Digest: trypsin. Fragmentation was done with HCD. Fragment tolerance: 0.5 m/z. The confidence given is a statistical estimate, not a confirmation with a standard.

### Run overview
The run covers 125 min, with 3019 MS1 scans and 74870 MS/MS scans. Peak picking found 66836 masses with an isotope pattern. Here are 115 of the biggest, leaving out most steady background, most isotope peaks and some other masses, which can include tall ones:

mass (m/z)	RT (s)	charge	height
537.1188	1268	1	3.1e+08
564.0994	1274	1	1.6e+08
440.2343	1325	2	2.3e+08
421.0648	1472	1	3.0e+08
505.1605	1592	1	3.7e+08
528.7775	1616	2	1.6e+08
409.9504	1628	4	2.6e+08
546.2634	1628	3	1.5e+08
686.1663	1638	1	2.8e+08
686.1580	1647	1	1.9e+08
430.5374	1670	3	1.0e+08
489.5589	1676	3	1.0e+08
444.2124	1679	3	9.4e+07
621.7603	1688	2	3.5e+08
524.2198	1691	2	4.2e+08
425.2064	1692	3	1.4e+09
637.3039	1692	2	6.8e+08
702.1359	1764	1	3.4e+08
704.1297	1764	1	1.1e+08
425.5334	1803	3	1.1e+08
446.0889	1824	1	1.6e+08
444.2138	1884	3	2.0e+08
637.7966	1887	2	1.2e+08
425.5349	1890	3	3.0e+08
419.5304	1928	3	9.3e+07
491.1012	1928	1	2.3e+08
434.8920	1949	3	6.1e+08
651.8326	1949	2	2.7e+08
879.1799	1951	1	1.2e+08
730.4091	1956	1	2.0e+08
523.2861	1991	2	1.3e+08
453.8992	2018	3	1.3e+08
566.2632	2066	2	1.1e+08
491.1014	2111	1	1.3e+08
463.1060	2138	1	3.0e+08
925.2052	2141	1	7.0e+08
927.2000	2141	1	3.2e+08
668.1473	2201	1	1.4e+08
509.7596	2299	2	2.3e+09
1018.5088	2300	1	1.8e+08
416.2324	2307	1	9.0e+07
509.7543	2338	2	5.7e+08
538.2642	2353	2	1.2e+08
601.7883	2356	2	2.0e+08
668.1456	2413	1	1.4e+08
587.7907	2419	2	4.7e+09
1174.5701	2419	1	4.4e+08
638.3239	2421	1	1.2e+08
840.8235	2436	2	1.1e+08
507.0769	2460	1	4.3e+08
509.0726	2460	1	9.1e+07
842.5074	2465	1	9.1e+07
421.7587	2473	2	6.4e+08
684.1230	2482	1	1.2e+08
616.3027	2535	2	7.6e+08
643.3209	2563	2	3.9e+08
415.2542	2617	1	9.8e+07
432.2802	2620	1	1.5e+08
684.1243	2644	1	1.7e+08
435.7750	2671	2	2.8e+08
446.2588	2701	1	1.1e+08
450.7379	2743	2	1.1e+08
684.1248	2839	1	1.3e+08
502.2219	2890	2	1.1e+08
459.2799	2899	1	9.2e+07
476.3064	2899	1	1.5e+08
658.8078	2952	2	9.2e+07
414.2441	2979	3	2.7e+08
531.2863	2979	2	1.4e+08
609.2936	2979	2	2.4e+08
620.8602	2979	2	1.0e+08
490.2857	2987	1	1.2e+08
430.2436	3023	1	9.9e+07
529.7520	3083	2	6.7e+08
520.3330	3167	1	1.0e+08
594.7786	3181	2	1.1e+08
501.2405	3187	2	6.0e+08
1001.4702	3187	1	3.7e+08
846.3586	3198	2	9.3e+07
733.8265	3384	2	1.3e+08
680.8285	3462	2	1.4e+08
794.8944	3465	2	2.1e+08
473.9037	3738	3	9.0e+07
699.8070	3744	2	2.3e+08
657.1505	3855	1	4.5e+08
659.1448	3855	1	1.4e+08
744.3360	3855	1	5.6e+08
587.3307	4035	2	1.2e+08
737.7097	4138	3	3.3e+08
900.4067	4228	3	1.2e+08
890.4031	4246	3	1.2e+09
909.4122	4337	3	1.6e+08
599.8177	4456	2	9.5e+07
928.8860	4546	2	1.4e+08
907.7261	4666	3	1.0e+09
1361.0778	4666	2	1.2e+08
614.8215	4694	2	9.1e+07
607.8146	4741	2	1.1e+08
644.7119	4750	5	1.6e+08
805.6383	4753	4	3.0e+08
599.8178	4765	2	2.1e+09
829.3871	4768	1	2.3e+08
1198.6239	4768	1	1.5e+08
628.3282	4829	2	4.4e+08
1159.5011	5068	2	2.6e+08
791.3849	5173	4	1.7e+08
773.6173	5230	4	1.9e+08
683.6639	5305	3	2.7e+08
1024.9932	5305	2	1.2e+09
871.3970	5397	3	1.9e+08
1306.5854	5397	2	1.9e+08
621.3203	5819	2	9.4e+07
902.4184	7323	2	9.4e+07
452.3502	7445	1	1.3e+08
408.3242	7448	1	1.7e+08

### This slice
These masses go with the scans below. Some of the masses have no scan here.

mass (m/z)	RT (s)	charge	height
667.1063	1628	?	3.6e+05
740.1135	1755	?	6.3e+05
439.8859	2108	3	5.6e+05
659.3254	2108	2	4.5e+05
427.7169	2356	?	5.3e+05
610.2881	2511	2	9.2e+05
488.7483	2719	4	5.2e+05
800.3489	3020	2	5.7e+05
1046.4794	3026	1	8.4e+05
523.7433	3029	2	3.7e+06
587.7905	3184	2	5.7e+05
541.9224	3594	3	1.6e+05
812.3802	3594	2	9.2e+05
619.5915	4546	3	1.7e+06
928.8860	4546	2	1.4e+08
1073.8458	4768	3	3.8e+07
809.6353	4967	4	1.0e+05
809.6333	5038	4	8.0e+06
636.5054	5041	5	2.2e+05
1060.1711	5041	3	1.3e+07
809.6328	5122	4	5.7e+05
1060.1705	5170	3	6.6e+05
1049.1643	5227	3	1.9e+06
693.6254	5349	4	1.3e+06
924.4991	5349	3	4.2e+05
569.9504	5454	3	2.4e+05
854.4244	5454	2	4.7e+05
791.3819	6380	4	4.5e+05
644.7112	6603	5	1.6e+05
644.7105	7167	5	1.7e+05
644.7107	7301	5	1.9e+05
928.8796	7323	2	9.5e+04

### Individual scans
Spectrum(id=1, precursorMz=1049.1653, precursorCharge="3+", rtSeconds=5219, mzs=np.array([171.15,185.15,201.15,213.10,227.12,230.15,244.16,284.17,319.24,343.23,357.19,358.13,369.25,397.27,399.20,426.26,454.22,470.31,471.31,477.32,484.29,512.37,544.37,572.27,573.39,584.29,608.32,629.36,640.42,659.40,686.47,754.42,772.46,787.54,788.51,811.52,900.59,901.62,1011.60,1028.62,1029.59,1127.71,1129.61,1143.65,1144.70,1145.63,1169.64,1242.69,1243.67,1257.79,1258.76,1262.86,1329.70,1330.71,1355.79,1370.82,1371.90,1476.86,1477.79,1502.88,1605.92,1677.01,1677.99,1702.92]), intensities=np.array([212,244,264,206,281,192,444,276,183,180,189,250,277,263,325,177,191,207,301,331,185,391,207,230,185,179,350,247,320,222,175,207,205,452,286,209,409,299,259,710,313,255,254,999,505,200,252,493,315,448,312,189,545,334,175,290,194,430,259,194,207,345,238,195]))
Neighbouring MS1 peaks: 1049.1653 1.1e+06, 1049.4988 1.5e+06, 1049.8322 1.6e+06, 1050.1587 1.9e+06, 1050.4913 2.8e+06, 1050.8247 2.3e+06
ID: KDPEGLFLQDNIVAEFSVDEN[Ammonia-loss]GHMSATAK
Conf.: 0.70
Peak labels:
  319.24 y3
  477.32 y5
  608.32 y6
  1242.69 y12
  1329.70 y13
  1476.86 y14
  1605.92 y15
  1677.01 y16
  244.16 b2
  171.15 b3^2
  470.31 b4
  640.42 b6
  787.54 b7
  900.59 b8
  1257.79 b11
  629.36 b11^2
  1370.82 b12
  201.15 y2-NH3
  572.27 y11^2 or b10^2
  1011.60 b9-NH3 or y10-NH3
  1028.62 b9 or y10
  1143.65 b10 or y11
  788.51 b7+i
  901.62 b8+i
  1243.67 y12+i
  1258.76 b11+i
  1330.71 y13+i
  1371.90 b12+i
  1477.79 y14+i
  1677.99 y16+i

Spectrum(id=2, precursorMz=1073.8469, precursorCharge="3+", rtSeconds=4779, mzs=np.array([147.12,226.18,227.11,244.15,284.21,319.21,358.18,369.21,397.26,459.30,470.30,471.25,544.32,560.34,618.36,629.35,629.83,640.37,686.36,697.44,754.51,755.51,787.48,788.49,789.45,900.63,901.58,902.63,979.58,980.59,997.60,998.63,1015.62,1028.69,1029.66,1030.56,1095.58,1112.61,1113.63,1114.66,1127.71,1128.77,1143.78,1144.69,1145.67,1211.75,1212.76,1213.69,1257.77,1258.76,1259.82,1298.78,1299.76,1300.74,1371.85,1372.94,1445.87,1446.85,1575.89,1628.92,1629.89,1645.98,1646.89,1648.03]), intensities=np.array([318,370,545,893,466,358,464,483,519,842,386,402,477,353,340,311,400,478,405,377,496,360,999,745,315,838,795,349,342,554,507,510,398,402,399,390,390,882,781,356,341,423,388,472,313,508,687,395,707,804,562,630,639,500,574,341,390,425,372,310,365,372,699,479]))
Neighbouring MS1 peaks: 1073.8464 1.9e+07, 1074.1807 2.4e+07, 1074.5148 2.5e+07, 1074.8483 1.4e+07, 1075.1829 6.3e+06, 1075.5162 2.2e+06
ID: KDPEGLFLQDNIVAEFSVDENGHM[Carbamidomethyl]SATAK
Conf.: 0.20
Alternative assignments: KDPEGLFLQDNIVAEFSVDENGH[Carbamidomethyl]MSATAK (prob. 0.10)
Peak labels, assuming the first:
  147.12 y1
  319.21 y3
  244.15 b2
  470.30 b4
  640.37 b6
  787.48 b7
  900.63 b8
  1028.69 b9
  1143.78 b10
  1257.77 b11

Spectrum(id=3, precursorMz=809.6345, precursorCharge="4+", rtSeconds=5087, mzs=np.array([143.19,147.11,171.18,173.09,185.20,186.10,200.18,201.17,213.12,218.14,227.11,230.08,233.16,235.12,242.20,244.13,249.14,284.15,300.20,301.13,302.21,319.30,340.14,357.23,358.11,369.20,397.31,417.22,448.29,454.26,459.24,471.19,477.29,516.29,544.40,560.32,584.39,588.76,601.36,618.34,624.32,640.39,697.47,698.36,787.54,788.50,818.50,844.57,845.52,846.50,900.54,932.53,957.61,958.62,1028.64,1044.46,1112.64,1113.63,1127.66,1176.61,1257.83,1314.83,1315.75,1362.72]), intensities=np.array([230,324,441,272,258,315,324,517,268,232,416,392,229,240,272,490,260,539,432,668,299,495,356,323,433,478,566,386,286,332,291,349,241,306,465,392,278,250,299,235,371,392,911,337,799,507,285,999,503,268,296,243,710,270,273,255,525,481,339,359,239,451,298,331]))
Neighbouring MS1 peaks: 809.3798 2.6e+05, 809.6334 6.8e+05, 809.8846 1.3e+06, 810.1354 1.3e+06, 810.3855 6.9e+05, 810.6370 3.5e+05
ID: [Carbamidomethyl]-KDPEGLFLQDNIVAEFSVDENGHM[Oxidation]SATAK
Conf.: 0.55
Alternative assignments: K[Carbamidomethyl]DPEGLFLQDNIVAEFSVDENGHM[Oxidation]SATAK (prob. 0.05)
Peak labels, assuming the first:
  147.11 y1
  218.14 y2
  319.30 y3
  477.29 y5
  624.32 y6
  818.50 y8
  932.53 y9
  1176.61 y11
  588.76 y11^2
  1362.72 y13
  186.10 b1
  301.13 b2
  584.39 b5
  697.47 b6
  844.57 b7
  957.61 b8
  1314.83 b11
  1044.46 y10-NH3
  698.36 b6+i
  845.52 b7+i
  958.62 b8+i
  1315.75 b11+i

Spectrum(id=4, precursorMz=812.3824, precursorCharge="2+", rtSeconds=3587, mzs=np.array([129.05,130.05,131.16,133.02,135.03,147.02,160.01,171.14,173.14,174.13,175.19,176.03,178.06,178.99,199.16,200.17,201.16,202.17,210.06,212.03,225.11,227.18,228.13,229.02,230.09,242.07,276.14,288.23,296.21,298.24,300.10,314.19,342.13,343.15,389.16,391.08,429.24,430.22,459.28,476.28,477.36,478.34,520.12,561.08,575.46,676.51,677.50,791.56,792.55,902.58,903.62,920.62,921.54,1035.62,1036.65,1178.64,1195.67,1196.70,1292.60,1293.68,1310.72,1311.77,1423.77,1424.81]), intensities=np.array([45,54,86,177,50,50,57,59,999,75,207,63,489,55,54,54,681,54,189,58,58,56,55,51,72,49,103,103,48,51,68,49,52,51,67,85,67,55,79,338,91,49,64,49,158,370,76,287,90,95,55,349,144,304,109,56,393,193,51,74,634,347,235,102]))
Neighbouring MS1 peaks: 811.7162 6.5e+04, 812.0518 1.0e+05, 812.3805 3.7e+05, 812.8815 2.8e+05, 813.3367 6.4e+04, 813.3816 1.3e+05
ID: SLLDC[Carbamidomethyl]DEDTVSTIR
Conf.: 0.99
Peak labels:
  175.19 y1
  288.23 y2
  476.28 y4
  575.46 y5
  676.51 y6
  791.56 y7
  920.62 y8
  1035.62 y9
  1195.67 y10
  1310.72 y11
  1423.77 y12
  201.16 b2
  314.19 b3
  429.24 b4
  459.28 y4-NH3
  902.58 y8-H2O
  1178.64 y10-NH3
  1292.60 y11-H2O
  1293.68 y11-NH3
  296.21 b3-H2O
  173.14 a2
  477.36 y4+i
  677.50 y6+i
  792.55 y7+i
  921.54 y8+i
  1036.65 y9+i
  1196.70 y10+i
  1311.77 y11+i
  1424.81 y12+i

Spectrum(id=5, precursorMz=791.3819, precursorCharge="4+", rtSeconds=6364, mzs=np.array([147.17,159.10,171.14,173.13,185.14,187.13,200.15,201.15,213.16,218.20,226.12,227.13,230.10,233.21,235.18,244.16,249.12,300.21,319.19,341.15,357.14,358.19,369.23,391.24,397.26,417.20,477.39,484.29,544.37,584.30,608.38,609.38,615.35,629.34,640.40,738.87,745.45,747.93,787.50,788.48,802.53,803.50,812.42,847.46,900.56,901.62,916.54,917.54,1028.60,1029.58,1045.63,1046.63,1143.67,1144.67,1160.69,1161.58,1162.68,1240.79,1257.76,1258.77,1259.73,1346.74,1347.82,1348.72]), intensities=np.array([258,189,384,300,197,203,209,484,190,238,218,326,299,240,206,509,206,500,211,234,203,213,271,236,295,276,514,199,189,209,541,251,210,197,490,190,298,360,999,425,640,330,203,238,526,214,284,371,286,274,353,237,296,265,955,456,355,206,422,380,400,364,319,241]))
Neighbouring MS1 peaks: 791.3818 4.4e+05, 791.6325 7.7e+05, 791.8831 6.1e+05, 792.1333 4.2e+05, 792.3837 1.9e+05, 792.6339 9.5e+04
ID: KDPEGLFLQDNIVAEFSVDENGHMSATAK
Conf.: 0.99
Peak labels:
  147.17 y1
  218.20 y2
  319.19 y3
  477.39 y5
  608.38 y6
  745.45 y7
  802.53 y8
  916.54 y9
  1045.63 y10
  1160.69 y11
  1259.73 y12
  1346.74 y13
  847.46 y16^2
  244.16 b2
  171.14 b3^2
  640.40 b6
  787.50 b7
  900.56 b8
  1143.67 b10
  1257.76 b11
  629.34 b11^2
  1240.79 b11-NH3
  1028.60 b9 or y10-NH3
  609.38 y6+i
  788.48 b7+i
  803.50 y8+i
  901.62 b8+i
  1046.63 y10+i
  1144.67 b10+i
  1161.58 y11+i
  1258.77 b11+i
  1347.82 y13+i

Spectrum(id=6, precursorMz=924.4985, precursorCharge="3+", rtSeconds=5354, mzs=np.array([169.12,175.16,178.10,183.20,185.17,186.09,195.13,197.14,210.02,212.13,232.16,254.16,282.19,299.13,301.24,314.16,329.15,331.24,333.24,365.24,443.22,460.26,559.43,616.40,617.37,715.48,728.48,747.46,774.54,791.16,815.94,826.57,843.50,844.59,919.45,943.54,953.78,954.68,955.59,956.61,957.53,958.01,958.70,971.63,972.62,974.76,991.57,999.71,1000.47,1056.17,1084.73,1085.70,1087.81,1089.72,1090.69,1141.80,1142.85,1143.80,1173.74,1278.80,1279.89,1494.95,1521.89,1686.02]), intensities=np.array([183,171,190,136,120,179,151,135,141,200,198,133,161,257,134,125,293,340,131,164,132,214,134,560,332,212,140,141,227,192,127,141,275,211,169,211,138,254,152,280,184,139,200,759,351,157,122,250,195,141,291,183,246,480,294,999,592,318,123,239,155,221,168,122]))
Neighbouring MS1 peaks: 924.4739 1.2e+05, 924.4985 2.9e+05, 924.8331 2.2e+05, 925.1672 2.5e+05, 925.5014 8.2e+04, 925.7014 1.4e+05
ID: KGIQSFLLSIYNEHGIQQVGVEVGR
Conf.: 0.99
Peak labels:
  175.16 y1
  232.16 y2
  331.24 y3
  460.26 y4
  559.43 y5
  616.40 y6
  715.48 y7
  843.50 y8
  971.63 y9
  1084.73 y10
  1141.80 y11
  1278.80 y12
  1521.89 y14
  999.71 y18^2
  1056.17 y19^2
  186.09 b2
  774.54 b7
  974.76 b9
  1087.81 b10
  747.46 b13^2
  815.94 b14^2
  314.16 y3-NH3
  443.22 y4-NH3
  826.57 y8-NH3
  169.12 b2-NH3
  972.62 y9+i
  1085.70 y10+i
  1142.85 y11+i
  1279.89 y12+i

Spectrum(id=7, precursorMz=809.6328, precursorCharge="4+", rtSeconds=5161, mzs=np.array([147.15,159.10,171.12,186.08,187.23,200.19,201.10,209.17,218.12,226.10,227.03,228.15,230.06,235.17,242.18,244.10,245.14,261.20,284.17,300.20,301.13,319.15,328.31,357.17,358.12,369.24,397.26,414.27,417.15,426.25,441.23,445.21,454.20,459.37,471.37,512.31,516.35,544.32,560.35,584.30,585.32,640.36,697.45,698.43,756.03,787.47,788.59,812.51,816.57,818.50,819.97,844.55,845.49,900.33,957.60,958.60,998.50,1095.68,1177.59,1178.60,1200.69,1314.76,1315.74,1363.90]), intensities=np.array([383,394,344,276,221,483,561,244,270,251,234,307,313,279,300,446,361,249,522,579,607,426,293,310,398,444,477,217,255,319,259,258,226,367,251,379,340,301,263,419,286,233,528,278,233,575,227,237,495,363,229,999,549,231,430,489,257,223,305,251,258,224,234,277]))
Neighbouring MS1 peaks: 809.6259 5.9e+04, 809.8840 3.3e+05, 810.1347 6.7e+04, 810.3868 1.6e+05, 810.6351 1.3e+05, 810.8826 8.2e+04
ID: not identified

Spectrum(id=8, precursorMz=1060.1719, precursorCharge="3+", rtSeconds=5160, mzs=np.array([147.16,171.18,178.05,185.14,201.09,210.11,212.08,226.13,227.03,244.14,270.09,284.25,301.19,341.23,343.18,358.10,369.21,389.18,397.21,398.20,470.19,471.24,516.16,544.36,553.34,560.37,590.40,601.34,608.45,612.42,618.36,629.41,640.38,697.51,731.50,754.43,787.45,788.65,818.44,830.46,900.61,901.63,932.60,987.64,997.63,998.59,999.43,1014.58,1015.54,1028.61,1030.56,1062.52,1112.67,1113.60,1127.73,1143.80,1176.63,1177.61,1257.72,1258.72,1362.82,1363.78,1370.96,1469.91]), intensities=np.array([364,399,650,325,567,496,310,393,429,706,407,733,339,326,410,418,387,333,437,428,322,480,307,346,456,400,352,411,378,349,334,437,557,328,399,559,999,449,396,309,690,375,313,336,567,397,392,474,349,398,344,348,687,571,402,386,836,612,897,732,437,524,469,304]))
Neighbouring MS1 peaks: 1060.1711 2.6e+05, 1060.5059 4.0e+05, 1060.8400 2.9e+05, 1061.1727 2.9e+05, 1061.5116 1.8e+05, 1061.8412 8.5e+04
Against scan 5, this peptide measures about 16.00 Da heavier. Recurring here: scan 5's b3^2, b6, b7, b8, b10, b11, b11^2 and y1. Moved by the same mass: that scan's y8 to 818.44, y9 to 932.60, y11 to 1176.63, y13 to 1362.82.
ID: KDPEGLFLQDNIVAEFSVDENGHM[Oxidation]SATAK
Conf.: 0.90
Alternative assignments: KDPEGLFLQDNIVAEFSVDENGH[Oxidation]MSATAK (prob. 0.05)
Peak labels, assuming the first:
  147.16 y1
  818.44 y8
  932.60 y9
  1176.63 y11
  1362.82 y13
  244.14 b2
  341.23 b3
  171.18 b3^2
  470.19 b4
  640.38 b6
  787.45 b7
  900.61 b8
  1028.61 b9
  1143.80 b10
  1257.72 b11
  629.41 b11^2
  1370.96 b12
  1469.91 b13
  788.65 b7+i
  901.63 b8+i
  1177.61 y11+i
  1258.72 b11+i

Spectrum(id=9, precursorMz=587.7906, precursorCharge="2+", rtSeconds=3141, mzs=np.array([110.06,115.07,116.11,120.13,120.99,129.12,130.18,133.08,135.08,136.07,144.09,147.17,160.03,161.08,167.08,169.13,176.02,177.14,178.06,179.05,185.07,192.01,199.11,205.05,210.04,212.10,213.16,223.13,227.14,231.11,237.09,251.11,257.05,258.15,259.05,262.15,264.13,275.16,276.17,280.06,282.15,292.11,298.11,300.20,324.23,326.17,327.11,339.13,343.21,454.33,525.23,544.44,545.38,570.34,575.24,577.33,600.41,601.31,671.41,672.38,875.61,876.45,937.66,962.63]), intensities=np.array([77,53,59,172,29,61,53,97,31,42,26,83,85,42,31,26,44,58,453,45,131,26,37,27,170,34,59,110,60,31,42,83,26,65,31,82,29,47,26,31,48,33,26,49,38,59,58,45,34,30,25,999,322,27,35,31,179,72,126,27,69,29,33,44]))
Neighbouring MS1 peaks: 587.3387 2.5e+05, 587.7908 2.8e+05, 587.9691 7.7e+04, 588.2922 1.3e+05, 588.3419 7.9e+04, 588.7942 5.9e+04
ID: DPSGFAPEVQK
Conf.: 0.99
Peak labels:
  147.17 y1
  275.16 y2
  600.41 y5
  671.41 y6
  875.61 y8
  962.63 y9
  213.16 b2
  300.20 b3
  575.24 b6
  672.38 b7
  129.12 y1-H2O
  282.15 b3-H2O
  339.13 b4-H2O
  185.07 a2
  120.13 immonium F
  601.31 y5+i
  876.45 y8+i

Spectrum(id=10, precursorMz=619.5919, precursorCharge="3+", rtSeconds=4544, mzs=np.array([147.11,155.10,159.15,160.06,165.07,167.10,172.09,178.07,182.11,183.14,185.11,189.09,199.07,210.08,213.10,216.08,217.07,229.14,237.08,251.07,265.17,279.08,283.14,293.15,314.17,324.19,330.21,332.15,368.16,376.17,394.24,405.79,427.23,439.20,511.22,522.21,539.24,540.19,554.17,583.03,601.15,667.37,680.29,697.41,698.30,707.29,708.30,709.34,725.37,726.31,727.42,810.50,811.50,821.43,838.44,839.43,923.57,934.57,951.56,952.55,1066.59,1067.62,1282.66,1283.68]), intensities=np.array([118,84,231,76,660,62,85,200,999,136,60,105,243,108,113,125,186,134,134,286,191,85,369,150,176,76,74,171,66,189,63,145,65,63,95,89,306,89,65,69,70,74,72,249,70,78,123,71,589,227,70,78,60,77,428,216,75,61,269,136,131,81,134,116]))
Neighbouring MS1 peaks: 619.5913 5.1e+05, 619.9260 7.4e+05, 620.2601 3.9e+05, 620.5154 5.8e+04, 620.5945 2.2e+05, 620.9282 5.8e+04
ID: GNDDHWIIDTDYETY
Conf.: 0.99
Peak labels:
  182.11 y1
  283.14 y2
  172.09 b2
  539.24 b5
  725.37 b6
  951.56 b8
  1066.59 b9
  1282.66 b11
  165.07 y1-NH3
  265.17 y2-H2O
  394.24 y3-H2O
  155.10 b2-NH3
  522.21 b5-NH3
  707.29 b6-H2O
  708.30 b6-NH3
  821.43 b7-NH3
  511.22 a5
  838.44 b7 or b14^2
  159.15 immonium W
  540.19 b5+i
  709.34 b6-NH3+i
  726.31 b6+i
  952.55 b8+i
  1067.62 b9+i
  1283.68 b11+i

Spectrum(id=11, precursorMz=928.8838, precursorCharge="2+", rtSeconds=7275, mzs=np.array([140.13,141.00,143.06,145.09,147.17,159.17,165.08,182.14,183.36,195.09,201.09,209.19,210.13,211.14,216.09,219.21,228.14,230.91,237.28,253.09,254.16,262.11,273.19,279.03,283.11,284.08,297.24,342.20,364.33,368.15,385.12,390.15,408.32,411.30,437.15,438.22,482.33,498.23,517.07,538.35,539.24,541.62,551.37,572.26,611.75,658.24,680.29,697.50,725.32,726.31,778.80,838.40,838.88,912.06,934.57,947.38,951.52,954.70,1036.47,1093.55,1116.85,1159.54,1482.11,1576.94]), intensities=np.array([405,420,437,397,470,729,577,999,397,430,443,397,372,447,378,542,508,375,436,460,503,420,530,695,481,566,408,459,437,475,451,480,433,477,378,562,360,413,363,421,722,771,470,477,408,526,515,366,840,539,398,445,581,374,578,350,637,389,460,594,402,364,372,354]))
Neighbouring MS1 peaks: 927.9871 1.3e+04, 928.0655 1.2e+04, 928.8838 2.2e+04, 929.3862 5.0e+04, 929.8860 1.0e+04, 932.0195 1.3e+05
The same neutral mass as scan 10, in a different charge state, but 46 min later. The peaks in common include that scan's b5, b6, b8, y1 and y2.
ID: GNDDHWIIDTDYETY
Conf.: 0.85
Peak labels:
  182.14 y1
  283.11 y2
  539.24 b5
  725.32 b6
  838.40 b7
  951.52 b8
  385.12 b4-NH3
  159.17 immonium W

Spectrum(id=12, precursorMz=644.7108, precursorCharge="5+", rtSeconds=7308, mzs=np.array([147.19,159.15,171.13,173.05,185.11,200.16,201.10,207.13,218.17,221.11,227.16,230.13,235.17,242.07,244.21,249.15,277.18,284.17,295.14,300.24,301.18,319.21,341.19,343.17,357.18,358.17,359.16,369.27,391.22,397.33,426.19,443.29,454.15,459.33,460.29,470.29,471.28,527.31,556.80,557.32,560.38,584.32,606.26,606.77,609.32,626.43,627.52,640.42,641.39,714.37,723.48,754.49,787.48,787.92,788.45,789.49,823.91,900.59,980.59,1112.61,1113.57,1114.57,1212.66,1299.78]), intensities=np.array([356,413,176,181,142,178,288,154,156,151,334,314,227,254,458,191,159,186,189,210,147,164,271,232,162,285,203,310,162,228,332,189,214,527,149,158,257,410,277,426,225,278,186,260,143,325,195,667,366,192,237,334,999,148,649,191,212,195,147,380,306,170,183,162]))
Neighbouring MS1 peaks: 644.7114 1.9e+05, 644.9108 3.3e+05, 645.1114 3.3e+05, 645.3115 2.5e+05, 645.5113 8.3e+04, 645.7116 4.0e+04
ID: KDPEGLFLQDNIVAEFSVDENGHM[Carbamidomethyl]SATAK
Conf.: 0.20
Alternative assignments: KDPEGLFLQDNIVAEFSVDENGH[Carbamidomethyl]MSATAK (prob. 0.10)
Peak labels, assuming the first:
  147.19 y1
  218.17 y2
  319.21 y3
  609.32 y11^2
  244.21 b2
  341.19 b3
  171.13 b3^2
  470.29 b4
  527.31 b5
  640.42 b6
  787.48 b7
  900.59 b8
  200.16 y2-H2O
  459.33 y5-H2O
  227.16 b2-NH3
  641.39 b6+i

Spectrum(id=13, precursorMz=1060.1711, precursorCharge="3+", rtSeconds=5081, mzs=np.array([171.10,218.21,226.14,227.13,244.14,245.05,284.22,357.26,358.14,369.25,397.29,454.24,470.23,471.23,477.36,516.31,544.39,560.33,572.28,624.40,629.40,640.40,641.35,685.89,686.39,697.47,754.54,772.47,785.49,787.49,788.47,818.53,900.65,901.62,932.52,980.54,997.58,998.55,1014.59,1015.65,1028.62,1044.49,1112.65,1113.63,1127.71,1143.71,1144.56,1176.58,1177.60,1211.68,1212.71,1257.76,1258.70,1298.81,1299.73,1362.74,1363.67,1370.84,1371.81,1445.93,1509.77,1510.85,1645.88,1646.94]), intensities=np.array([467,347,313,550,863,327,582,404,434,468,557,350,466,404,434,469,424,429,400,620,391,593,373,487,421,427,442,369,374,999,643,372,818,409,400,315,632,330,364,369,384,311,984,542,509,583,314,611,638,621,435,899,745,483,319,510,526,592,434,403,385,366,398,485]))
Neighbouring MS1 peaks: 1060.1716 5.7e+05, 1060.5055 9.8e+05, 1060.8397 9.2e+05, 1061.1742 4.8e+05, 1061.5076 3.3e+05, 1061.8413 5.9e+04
Same precursor as scan 8. The peaks in common include scan 8's b10, b11, b11^2, b12, y8, y9, y11 and y13.
ID: KDPEGLFLQDNIVAEFSVDENGHM[Oxidation]SATAK
Conf.: 0.99
Peak labels:
  218.21 y2
  477.36 y5
  624.40 y6
  818.53 y8
  932.52 y9
  1176.58 y11
  1362.74 y13
  1509.77 y14
  244.14 b2
  640.40 b6
  787.49 b7
  900.65 b8
  1028.62 b9
  1143.71 b10
  1257.76 b11
  629.40 b11^2
  1370.84 b12
  788.47 b7+i
  901.62 b8+i
  1144.56 b10+i
  1258.70 b11+i
  1363.67 y13+i
  1371.81 b12+i
  1510.85 y14+i

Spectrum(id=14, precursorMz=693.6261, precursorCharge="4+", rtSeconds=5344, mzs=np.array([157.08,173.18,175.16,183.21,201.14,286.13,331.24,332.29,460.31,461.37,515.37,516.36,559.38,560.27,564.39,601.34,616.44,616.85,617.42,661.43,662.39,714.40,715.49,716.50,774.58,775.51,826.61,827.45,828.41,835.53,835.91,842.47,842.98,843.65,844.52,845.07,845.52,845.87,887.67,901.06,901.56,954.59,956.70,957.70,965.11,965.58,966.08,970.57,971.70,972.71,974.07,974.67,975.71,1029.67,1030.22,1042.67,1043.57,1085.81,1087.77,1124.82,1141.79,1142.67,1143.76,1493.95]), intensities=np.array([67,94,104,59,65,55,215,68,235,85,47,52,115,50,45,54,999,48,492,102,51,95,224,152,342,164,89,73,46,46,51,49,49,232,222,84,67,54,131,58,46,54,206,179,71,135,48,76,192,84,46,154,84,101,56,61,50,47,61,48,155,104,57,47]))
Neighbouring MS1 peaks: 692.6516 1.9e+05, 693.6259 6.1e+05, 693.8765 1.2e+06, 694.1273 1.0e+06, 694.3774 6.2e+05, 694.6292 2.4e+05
The same neutral mass as scan 6, in a different charge state and at about the same time. The peaks in common include scan 6's y1, y4, y5, y6, y7, y8, y9 and y11.
ID: KGIQSFLLSIYNEHGIQQVGVEVGR
Conf.: 0.99
Peak labels:
  175.16 y1
  460.31 y4
  559.38 y5
  616.44 y6
  715.49 y7
  843.65 y8
  971.70 y9
  1141.79 y11
  842.98 y15^2
  661.43 b6
  774.58 b7
  887.67 b8
  974.67 b9
  1087.77 b10
  1493.95 b13
  901.06 b16^2
  965.11 b17^2
  826.61 y8-NH3
  954.59 y9-NH3
  835.53 b15-H2O^2
  331.24 y3 or b6^2
  461.37 y4+i
  560.27 y5+i
  662.39 b6+i
  775.51 b7+i
  972.71 y9+i
  975.71 b9+i
  1142.67 y11+i

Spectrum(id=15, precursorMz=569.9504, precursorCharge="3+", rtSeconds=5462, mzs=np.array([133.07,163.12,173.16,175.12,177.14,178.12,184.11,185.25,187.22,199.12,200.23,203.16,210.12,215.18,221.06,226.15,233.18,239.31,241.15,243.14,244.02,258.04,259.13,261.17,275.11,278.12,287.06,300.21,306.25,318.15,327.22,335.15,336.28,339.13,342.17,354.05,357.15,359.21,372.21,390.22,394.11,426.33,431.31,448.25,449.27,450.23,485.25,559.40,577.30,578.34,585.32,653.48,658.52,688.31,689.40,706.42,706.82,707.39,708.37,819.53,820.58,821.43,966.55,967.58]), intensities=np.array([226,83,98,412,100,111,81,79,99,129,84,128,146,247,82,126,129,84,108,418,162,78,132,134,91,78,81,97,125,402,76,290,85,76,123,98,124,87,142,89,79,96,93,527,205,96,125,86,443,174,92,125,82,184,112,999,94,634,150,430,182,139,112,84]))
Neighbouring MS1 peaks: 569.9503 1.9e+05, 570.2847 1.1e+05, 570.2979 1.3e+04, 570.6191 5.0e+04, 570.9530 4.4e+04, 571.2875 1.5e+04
ID: LENQVSAFLEEIC[Carbamidomethyl]R
Conf.: 0.99
Peak labels:
  175.12 y1
  335.15 y2
  448.25 y3
  577.30 y4
  706.42 y5
  819.53 y6
  966.55 y7
  243.14 b2
  357.15 b3
  485.25 b4
  318.15 y2-NH3
  688.31 y5-H2O
  339.13 b3-H2O
  215.18 a2
  449.27 y3+i
  578.34 y4+i
  820.58 y6+i
  967.58 y7+i

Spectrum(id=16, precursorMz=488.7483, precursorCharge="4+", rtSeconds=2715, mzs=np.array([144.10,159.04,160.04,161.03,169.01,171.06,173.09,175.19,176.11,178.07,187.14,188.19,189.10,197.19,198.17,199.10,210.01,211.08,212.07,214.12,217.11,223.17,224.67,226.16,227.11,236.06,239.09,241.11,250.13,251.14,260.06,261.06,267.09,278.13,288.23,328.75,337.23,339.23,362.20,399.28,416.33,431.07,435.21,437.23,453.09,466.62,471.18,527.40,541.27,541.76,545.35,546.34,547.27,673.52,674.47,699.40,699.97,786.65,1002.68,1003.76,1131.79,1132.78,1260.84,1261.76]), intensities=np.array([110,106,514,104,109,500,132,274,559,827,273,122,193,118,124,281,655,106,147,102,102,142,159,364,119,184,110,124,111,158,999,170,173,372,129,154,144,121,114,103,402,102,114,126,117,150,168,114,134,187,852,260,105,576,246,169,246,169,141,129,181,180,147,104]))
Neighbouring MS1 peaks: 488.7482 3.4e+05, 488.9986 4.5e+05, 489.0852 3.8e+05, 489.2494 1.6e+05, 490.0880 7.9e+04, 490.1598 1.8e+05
ID: ESPQLHEEESLKEQLR
Conf.: 0.99
Peak labels:
  175.19 y1
  288.23 y2
  416.33 y3
  545.35 y4
  673.52 y5
  786.65 y6
  1002.68 y8
  1131.79 y9
  1260.84 y10
  699.40 y11^2
  217.11 b2
  399.28 y3-NH3
  199.10 b2-H2O
  189.10 a2
  527.40 y4-H2O or a5
  546.34 y4+i
  674.47 y5+i
  1261.76 y10+i

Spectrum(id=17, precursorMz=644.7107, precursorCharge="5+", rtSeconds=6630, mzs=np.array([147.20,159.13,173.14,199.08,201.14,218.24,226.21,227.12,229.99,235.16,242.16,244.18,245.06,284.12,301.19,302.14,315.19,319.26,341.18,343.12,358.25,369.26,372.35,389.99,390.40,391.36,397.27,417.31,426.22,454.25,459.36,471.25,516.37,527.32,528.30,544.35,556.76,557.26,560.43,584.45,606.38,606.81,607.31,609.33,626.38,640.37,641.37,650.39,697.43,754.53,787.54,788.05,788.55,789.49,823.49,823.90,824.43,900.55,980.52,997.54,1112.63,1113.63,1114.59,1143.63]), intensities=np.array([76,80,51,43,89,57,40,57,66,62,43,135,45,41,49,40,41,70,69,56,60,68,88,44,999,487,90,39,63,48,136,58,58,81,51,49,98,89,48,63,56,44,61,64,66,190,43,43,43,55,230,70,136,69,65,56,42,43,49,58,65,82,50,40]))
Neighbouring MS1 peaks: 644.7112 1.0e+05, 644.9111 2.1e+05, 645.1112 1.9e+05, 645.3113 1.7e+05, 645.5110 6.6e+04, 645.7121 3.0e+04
ID: KDPEGLFLQDNIVAEFSVDENGH[Carbamidomethyl]MSATAK
Conf.: 0.35
Alternative assignments: KDPEGLFLQDNIVAEFSVDENGHM[Carbamidomethyl]SATAK (prob. 0.20); KDPEGLFLQDNIVAEFSVD[Carbamidomethyl]ENGHMSATAK (prob. 0.05); KDPEGLFLQDNIVAEFSVDE[Carbamidomethyl]NGHMSATAK (prob. 0.05)
Peak labels, assuming the first:
  147.20 y1
  218.24 y2
  319.26 y3
  390.40 y4
  609.33 y11^2
  244.18 b2
  341.18 b3
  527.32 b5
  640.37 b6
  787.54 b7
  900.55 b8
  1143.63 b10
  201.14 y2-NH3
  372.35 y4-H2O
  459.36 y5-H2O
  226.21 b2-H2O
  227.12 b2-NH3
  641.37 b6+i

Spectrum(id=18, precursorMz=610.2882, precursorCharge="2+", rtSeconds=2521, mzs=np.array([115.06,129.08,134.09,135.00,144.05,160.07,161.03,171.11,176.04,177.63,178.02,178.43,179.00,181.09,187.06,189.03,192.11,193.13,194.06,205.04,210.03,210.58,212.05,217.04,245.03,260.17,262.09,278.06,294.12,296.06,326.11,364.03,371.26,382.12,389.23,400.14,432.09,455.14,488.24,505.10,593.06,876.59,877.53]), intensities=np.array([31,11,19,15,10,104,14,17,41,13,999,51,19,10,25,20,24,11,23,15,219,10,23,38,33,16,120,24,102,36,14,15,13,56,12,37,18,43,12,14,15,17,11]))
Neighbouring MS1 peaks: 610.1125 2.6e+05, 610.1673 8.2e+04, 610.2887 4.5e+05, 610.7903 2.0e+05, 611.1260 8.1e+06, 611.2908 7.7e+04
ID: DEVDDSAVELK
Conf.: 0.90
Peak labels:
  245.03 b2
  217.04 a2

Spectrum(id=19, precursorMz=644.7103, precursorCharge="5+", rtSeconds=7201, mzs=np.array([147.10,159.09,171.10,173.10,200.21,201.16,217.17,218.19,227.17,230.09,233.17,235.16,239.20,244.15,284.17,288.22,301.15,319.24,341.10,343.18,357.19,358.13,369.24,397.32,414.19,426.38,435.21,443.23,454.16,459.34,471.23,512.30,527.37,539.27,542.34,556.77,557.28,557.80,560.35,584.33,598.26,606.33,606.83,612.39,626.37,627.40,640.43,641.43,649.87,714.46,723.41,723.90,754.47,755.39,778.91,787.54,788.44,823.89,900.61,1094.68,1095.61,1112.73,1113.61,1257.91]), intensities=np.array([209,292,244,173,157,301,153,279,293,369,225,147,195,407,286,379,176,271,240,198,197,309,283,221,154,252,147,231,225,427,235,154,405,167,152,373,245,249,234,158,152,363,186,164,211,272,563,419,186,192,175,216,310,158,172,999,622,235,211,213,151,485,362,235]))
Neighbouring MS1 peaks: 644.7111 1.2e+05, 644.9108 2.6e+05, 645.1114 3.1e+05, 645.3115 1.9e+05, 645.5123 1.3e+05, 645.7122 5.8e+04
ID: KDPEGLFLQDNIVAEFSVDENGHM[Carbamidomethyl]SATAK
Conf.: 0.30
Alternative assignments: KDPEGLFLQDNIVAEFSVDENGH[Carbamidomethyl]MSATAK (prob. 0.25); KDPEGLFLQD[Carbamidomethyl]NIVAEFSVDENGHMSATAK (prob. 0.05)
Peak labels, assuming the first:
  147.10 y1
  218.19 y2
  319.24 y3
  239.20 y5^2
  584.33 y16^3
  244.15 b2
  341.10 b3
  171.10 b3^2
  527.37 b5
  640.43 b6
  787.54 b7
  200.21 y2-H2O
  201.16 y2-NH3
  459.34 y5-H2O
  227.17 b2-NH3
  612.39 a6
  788.44 b7+i

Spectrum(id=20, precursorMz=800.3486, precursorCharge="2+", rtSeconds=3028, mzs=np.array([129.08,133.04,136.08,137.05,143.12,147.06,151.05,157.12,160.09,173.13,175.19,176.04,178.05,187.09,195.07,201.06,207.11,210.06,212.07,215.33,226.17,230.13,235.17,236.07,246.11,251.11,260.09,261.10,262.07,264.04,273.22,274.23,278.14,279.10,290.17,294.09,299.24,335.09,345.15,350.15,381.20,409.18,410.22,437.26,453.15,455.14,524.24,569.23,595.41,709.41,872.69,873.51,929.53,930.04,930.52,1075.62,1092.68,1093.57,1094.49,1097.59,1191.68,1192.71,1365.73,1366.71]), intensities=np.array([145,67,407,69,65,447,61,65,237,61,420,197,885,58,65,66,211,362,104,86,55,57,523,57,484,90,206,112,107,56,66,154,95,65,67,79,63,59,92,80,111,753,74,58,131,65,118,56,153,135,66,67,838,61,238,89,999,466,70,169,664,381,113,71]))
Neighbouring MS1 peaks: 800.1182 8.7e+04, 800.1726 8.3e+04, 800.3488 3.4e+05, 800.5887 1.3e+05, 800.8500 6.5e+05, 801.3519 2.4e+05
ID: [Carbamyl]-YAMVYGYNAAYDR
Conf.: 0.85
Peak labels:
  175.19 y1
  290.17 y2
  453.15 y3
  524.24 y4
  595.41 y5
  709.41 y6
  929.53 y8
  1092.68 y9
  1191.68 y10
  207.11 b1
  278.14 b2
  409.18 b3
  157.12 y1-H2O
  273.22 y2-NH3
  1075.62 y9-NH3
  260.09 b2-H2O
  873.51 b7-H2O
  381.20 a3
  136.08 immonium Y
  410.22 b3+i
  1093.57 y9+i
  1192.71 y10+i

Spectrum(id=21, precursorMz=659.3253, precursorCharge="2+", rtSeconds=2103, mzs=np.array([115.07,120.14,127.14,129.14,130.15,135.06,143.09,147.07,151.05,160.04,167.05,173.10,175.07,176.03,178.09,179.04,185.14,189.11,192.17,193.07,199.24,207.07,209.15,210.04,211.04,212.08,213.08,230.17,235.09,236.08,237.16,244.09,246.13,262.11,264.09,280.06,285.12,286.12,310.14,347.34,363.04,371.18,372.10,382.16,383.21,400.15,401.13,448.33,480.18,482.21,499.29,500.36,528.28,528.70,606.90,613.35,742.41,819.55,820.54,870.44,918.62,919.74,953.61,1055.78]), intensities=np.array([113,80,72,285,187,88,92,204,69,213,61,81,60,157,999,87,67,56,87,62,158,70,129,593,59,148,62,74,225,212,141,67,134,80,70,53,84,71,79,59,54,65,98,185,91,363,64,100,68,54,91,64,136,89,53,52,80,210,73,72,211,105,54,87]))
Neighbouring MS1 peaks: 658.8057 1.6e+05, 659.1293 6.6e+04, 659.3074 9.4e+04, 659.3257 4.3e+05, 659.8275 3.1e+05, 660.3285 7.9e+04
ID: DFHVNEQTTVK
Conf.: 0.99
Peak labels:
  147.07 y1
  246.13 y2
  347.34 y3
  448.33 y4
  819.55 y7
  918.62 y8
  1055.78 y9
  400.15 b3
  499.29 b4
  613.35 b5
  742.41 b6
  870.44 b7
  129.14 y1-H2O
  382.16 b3-H2O
  953.61 b8-H2O
  235.09 a2
  372.10 a3
  120.14 immonium F
  401.13 b3+i
  820.54 y7+i
  919.74 y8+i

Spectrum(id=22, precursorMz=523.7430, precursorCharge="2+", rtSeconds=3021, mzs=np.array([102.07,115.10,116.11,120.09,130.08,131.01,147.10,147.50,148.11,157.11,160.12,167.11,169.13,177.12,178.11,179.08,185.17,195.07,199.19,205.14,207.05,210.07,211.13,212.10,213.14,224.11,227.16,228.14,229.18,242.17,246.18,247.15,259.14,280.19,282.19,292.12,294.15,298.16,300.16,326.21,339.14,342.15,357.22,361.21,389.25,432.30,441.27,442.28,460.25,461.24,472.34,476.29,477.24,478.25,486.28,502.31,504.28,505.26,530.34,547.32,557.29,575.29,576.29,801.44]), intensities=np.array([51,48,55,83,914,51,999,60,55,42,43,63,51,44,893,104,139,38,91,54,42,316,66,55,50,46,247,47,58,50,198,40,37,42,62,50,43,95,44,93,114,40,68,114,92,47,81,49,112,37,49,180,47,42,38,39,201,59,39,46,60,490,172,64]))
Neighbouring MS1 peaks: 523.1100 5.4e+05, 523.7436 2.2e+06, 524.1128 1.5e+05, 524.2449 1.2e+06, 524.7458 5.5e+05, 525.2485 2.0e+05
Compared with scan 9, this peptide measures about 128.10 Da lighter. Shared peaks include scan 9's b2, b3 and b6. Shifted by that mass: scan 9's y2 to 147.10 (y1 here), y5 to 472.34 (y4 here).
ID: DPSGFAPEVQ
Conf.: 0.99
Peak labels:
  147.10 y1
  246.18 y2
  472.34 y4
  213.14 b2
  300.16 b3
  504.28 b5
  575.29 b6
  801.44 b8
  130.08 y1-NH3
  229.18 y2-NH3
  195.07 b2-H2O
  282.19 b3-H2O
  339.14 b4-H2O
  486.28 b5-H2O
  557.29 b6-H2O
  185.17 a2
  476.29 a5
  547.32 a6
  120.09 immonium F
  505.26 b5+i
  576.29 b6+i

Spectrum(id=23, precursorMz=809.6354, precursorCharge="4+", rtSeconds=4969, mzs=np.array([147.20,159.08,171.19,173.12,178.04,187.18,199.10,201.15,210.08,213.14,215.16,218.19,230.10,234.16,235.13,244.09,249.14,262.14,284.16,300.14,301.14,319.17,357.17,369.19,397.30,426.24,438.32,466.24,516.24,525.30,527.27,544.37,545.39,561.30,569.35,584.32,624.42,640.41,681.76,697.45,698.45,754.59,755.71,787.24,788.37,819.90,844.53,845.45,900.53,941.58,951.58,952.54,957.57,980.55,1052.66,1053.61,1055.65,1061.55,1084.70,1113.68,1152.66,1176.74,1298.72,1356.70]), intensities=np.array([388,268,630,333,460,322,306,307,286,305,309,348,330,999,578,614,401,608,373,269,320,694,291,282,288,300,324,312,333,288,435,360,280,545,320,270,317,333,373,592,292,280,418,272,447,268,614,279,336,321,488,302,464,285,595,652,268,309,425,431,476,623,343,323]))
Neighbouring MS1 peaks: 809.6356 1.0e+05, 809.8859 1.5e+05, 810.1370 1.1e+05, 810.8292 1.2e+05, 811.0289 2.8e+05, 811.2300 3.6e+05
Against scan 8, this peptide measures about 57.02 Da heavier. Shared peaks include scan 8's y1. Moved by the same mass: that scan's b2 to 301.14, b4 to 527.27, b6 to 697.45, b7 to 844.53, b8 to 957.57.
ID: [Carbamidomethyl]-KDPEGLFLQDNIVAEFSVDENGHM[Oxidation]SATAK
Conf.: 0.65
Alternative assignments: KD[Carbamidomethyl]PEGLFLQDNIVAEFSVDENGHM[Oxidation]SATAK (prob. 0.05)
Peak labels, assuming the first:
  147.20 y1
  218.19 y2
  319.17 y3
  624.42 y6
  1061.55 y10
  755.71 y14^2
  819.90 y15^2
  301.14 b2
  527.27 b4
  584.32 b5
  697.45 b6
  844.53 b7
  957.57 b8
  1152.66 b20^2
  754.59 y21-H2O^3
  698.45 b6+i
  845.45 b7+i

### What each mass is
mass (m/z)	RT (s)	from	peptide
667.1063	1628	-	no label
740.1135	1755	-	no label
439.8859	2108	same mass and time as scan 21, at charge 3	DFHVNEQTTVK
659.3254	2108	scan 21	DFHVNEQTTVK
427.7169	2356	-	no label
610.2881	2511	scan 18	DEVDDSAVELK
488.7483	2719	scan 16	ESPQLHEEESLKEQLR
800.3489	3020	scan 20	[Carbamyl]-YAMVYGYNAAYDR
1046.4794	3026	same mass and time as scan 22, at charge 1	DPSGFAPEVQ
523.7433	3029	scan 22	DPSGFAPEVQ
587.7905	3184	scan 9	DPSGFAPEVQK
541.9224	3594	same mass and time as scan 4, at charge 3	SLLDC[Carbamidomethyl]DEDTVSTIR
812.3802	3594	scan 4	SLLDC[Carbamidomethyl]DEDTVSTIR
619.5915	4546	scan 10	GNDDHWIIDTDYETY
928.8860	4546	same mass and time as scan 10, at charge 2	GNDDHWIIDTDYETY
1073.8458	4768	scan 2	KDPEGLFLQDNIVAEFSVDENGHM[Carbamidomethyl]SATAK (only a guess)
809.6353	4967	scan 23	[Carbamidomethyl]-KDPEGLFLQDNIVAEFSVDENGHM[Oxidation]SATAK (uncertain)
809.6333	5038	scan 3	[Carbamidomethyl]-KDPEGLFLQDNIVAEFSVDENGHM[Oxidation]SATAK (uncertain)
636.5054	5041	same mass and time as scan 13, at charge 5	KDPEGLFLQDNIVAEFSVDENGHM[Oxidation]SATAK
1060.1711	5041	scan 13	KDPEGLFLQDNIVAEFSVDENGHM[Oxidation]SATAK
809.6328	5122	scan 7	no label
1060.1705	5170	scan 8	KDPEGLFLQDNIVAEFSVDENGHM[Oxidation]SATAK (site uncertain)
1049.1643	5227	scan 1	KDPEGLFLQDNIVAEFSVDEN[Ammonia-loss]GHMSATAK (uncertain)
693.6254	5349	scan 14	KGIQSFLLSIYNEHGIQQVGVEVGR
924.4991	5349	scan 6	KGIQSFLLSIYNEHGIQQVGVEVGR
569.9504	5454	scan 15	LENQVSAFLEEIC[Carbamidomethyl]R
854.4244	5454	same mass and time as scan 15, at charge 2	LENQVSAFLEEIC[Carbamidomethyl]R
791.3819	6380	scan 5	KDPEGLFLQDNIVAEFSVDENGHMSATAK
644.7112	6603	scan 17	KDPEGLFLQDNIVAEFSVDENGH[Carbamidomethyl]MSATAK (only a guess)
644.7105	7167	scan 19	KDPEGLFLQDNIVAEFSVDENGHM[Carbamidomethyl]SATAK (only a guess)
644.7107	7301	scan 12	KDPEGLFLQDNIVAEFSVDENGHM[Carbamidomethyl]SATAK (only a guess)
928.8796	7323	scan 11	GNDDHWIIDTDYETY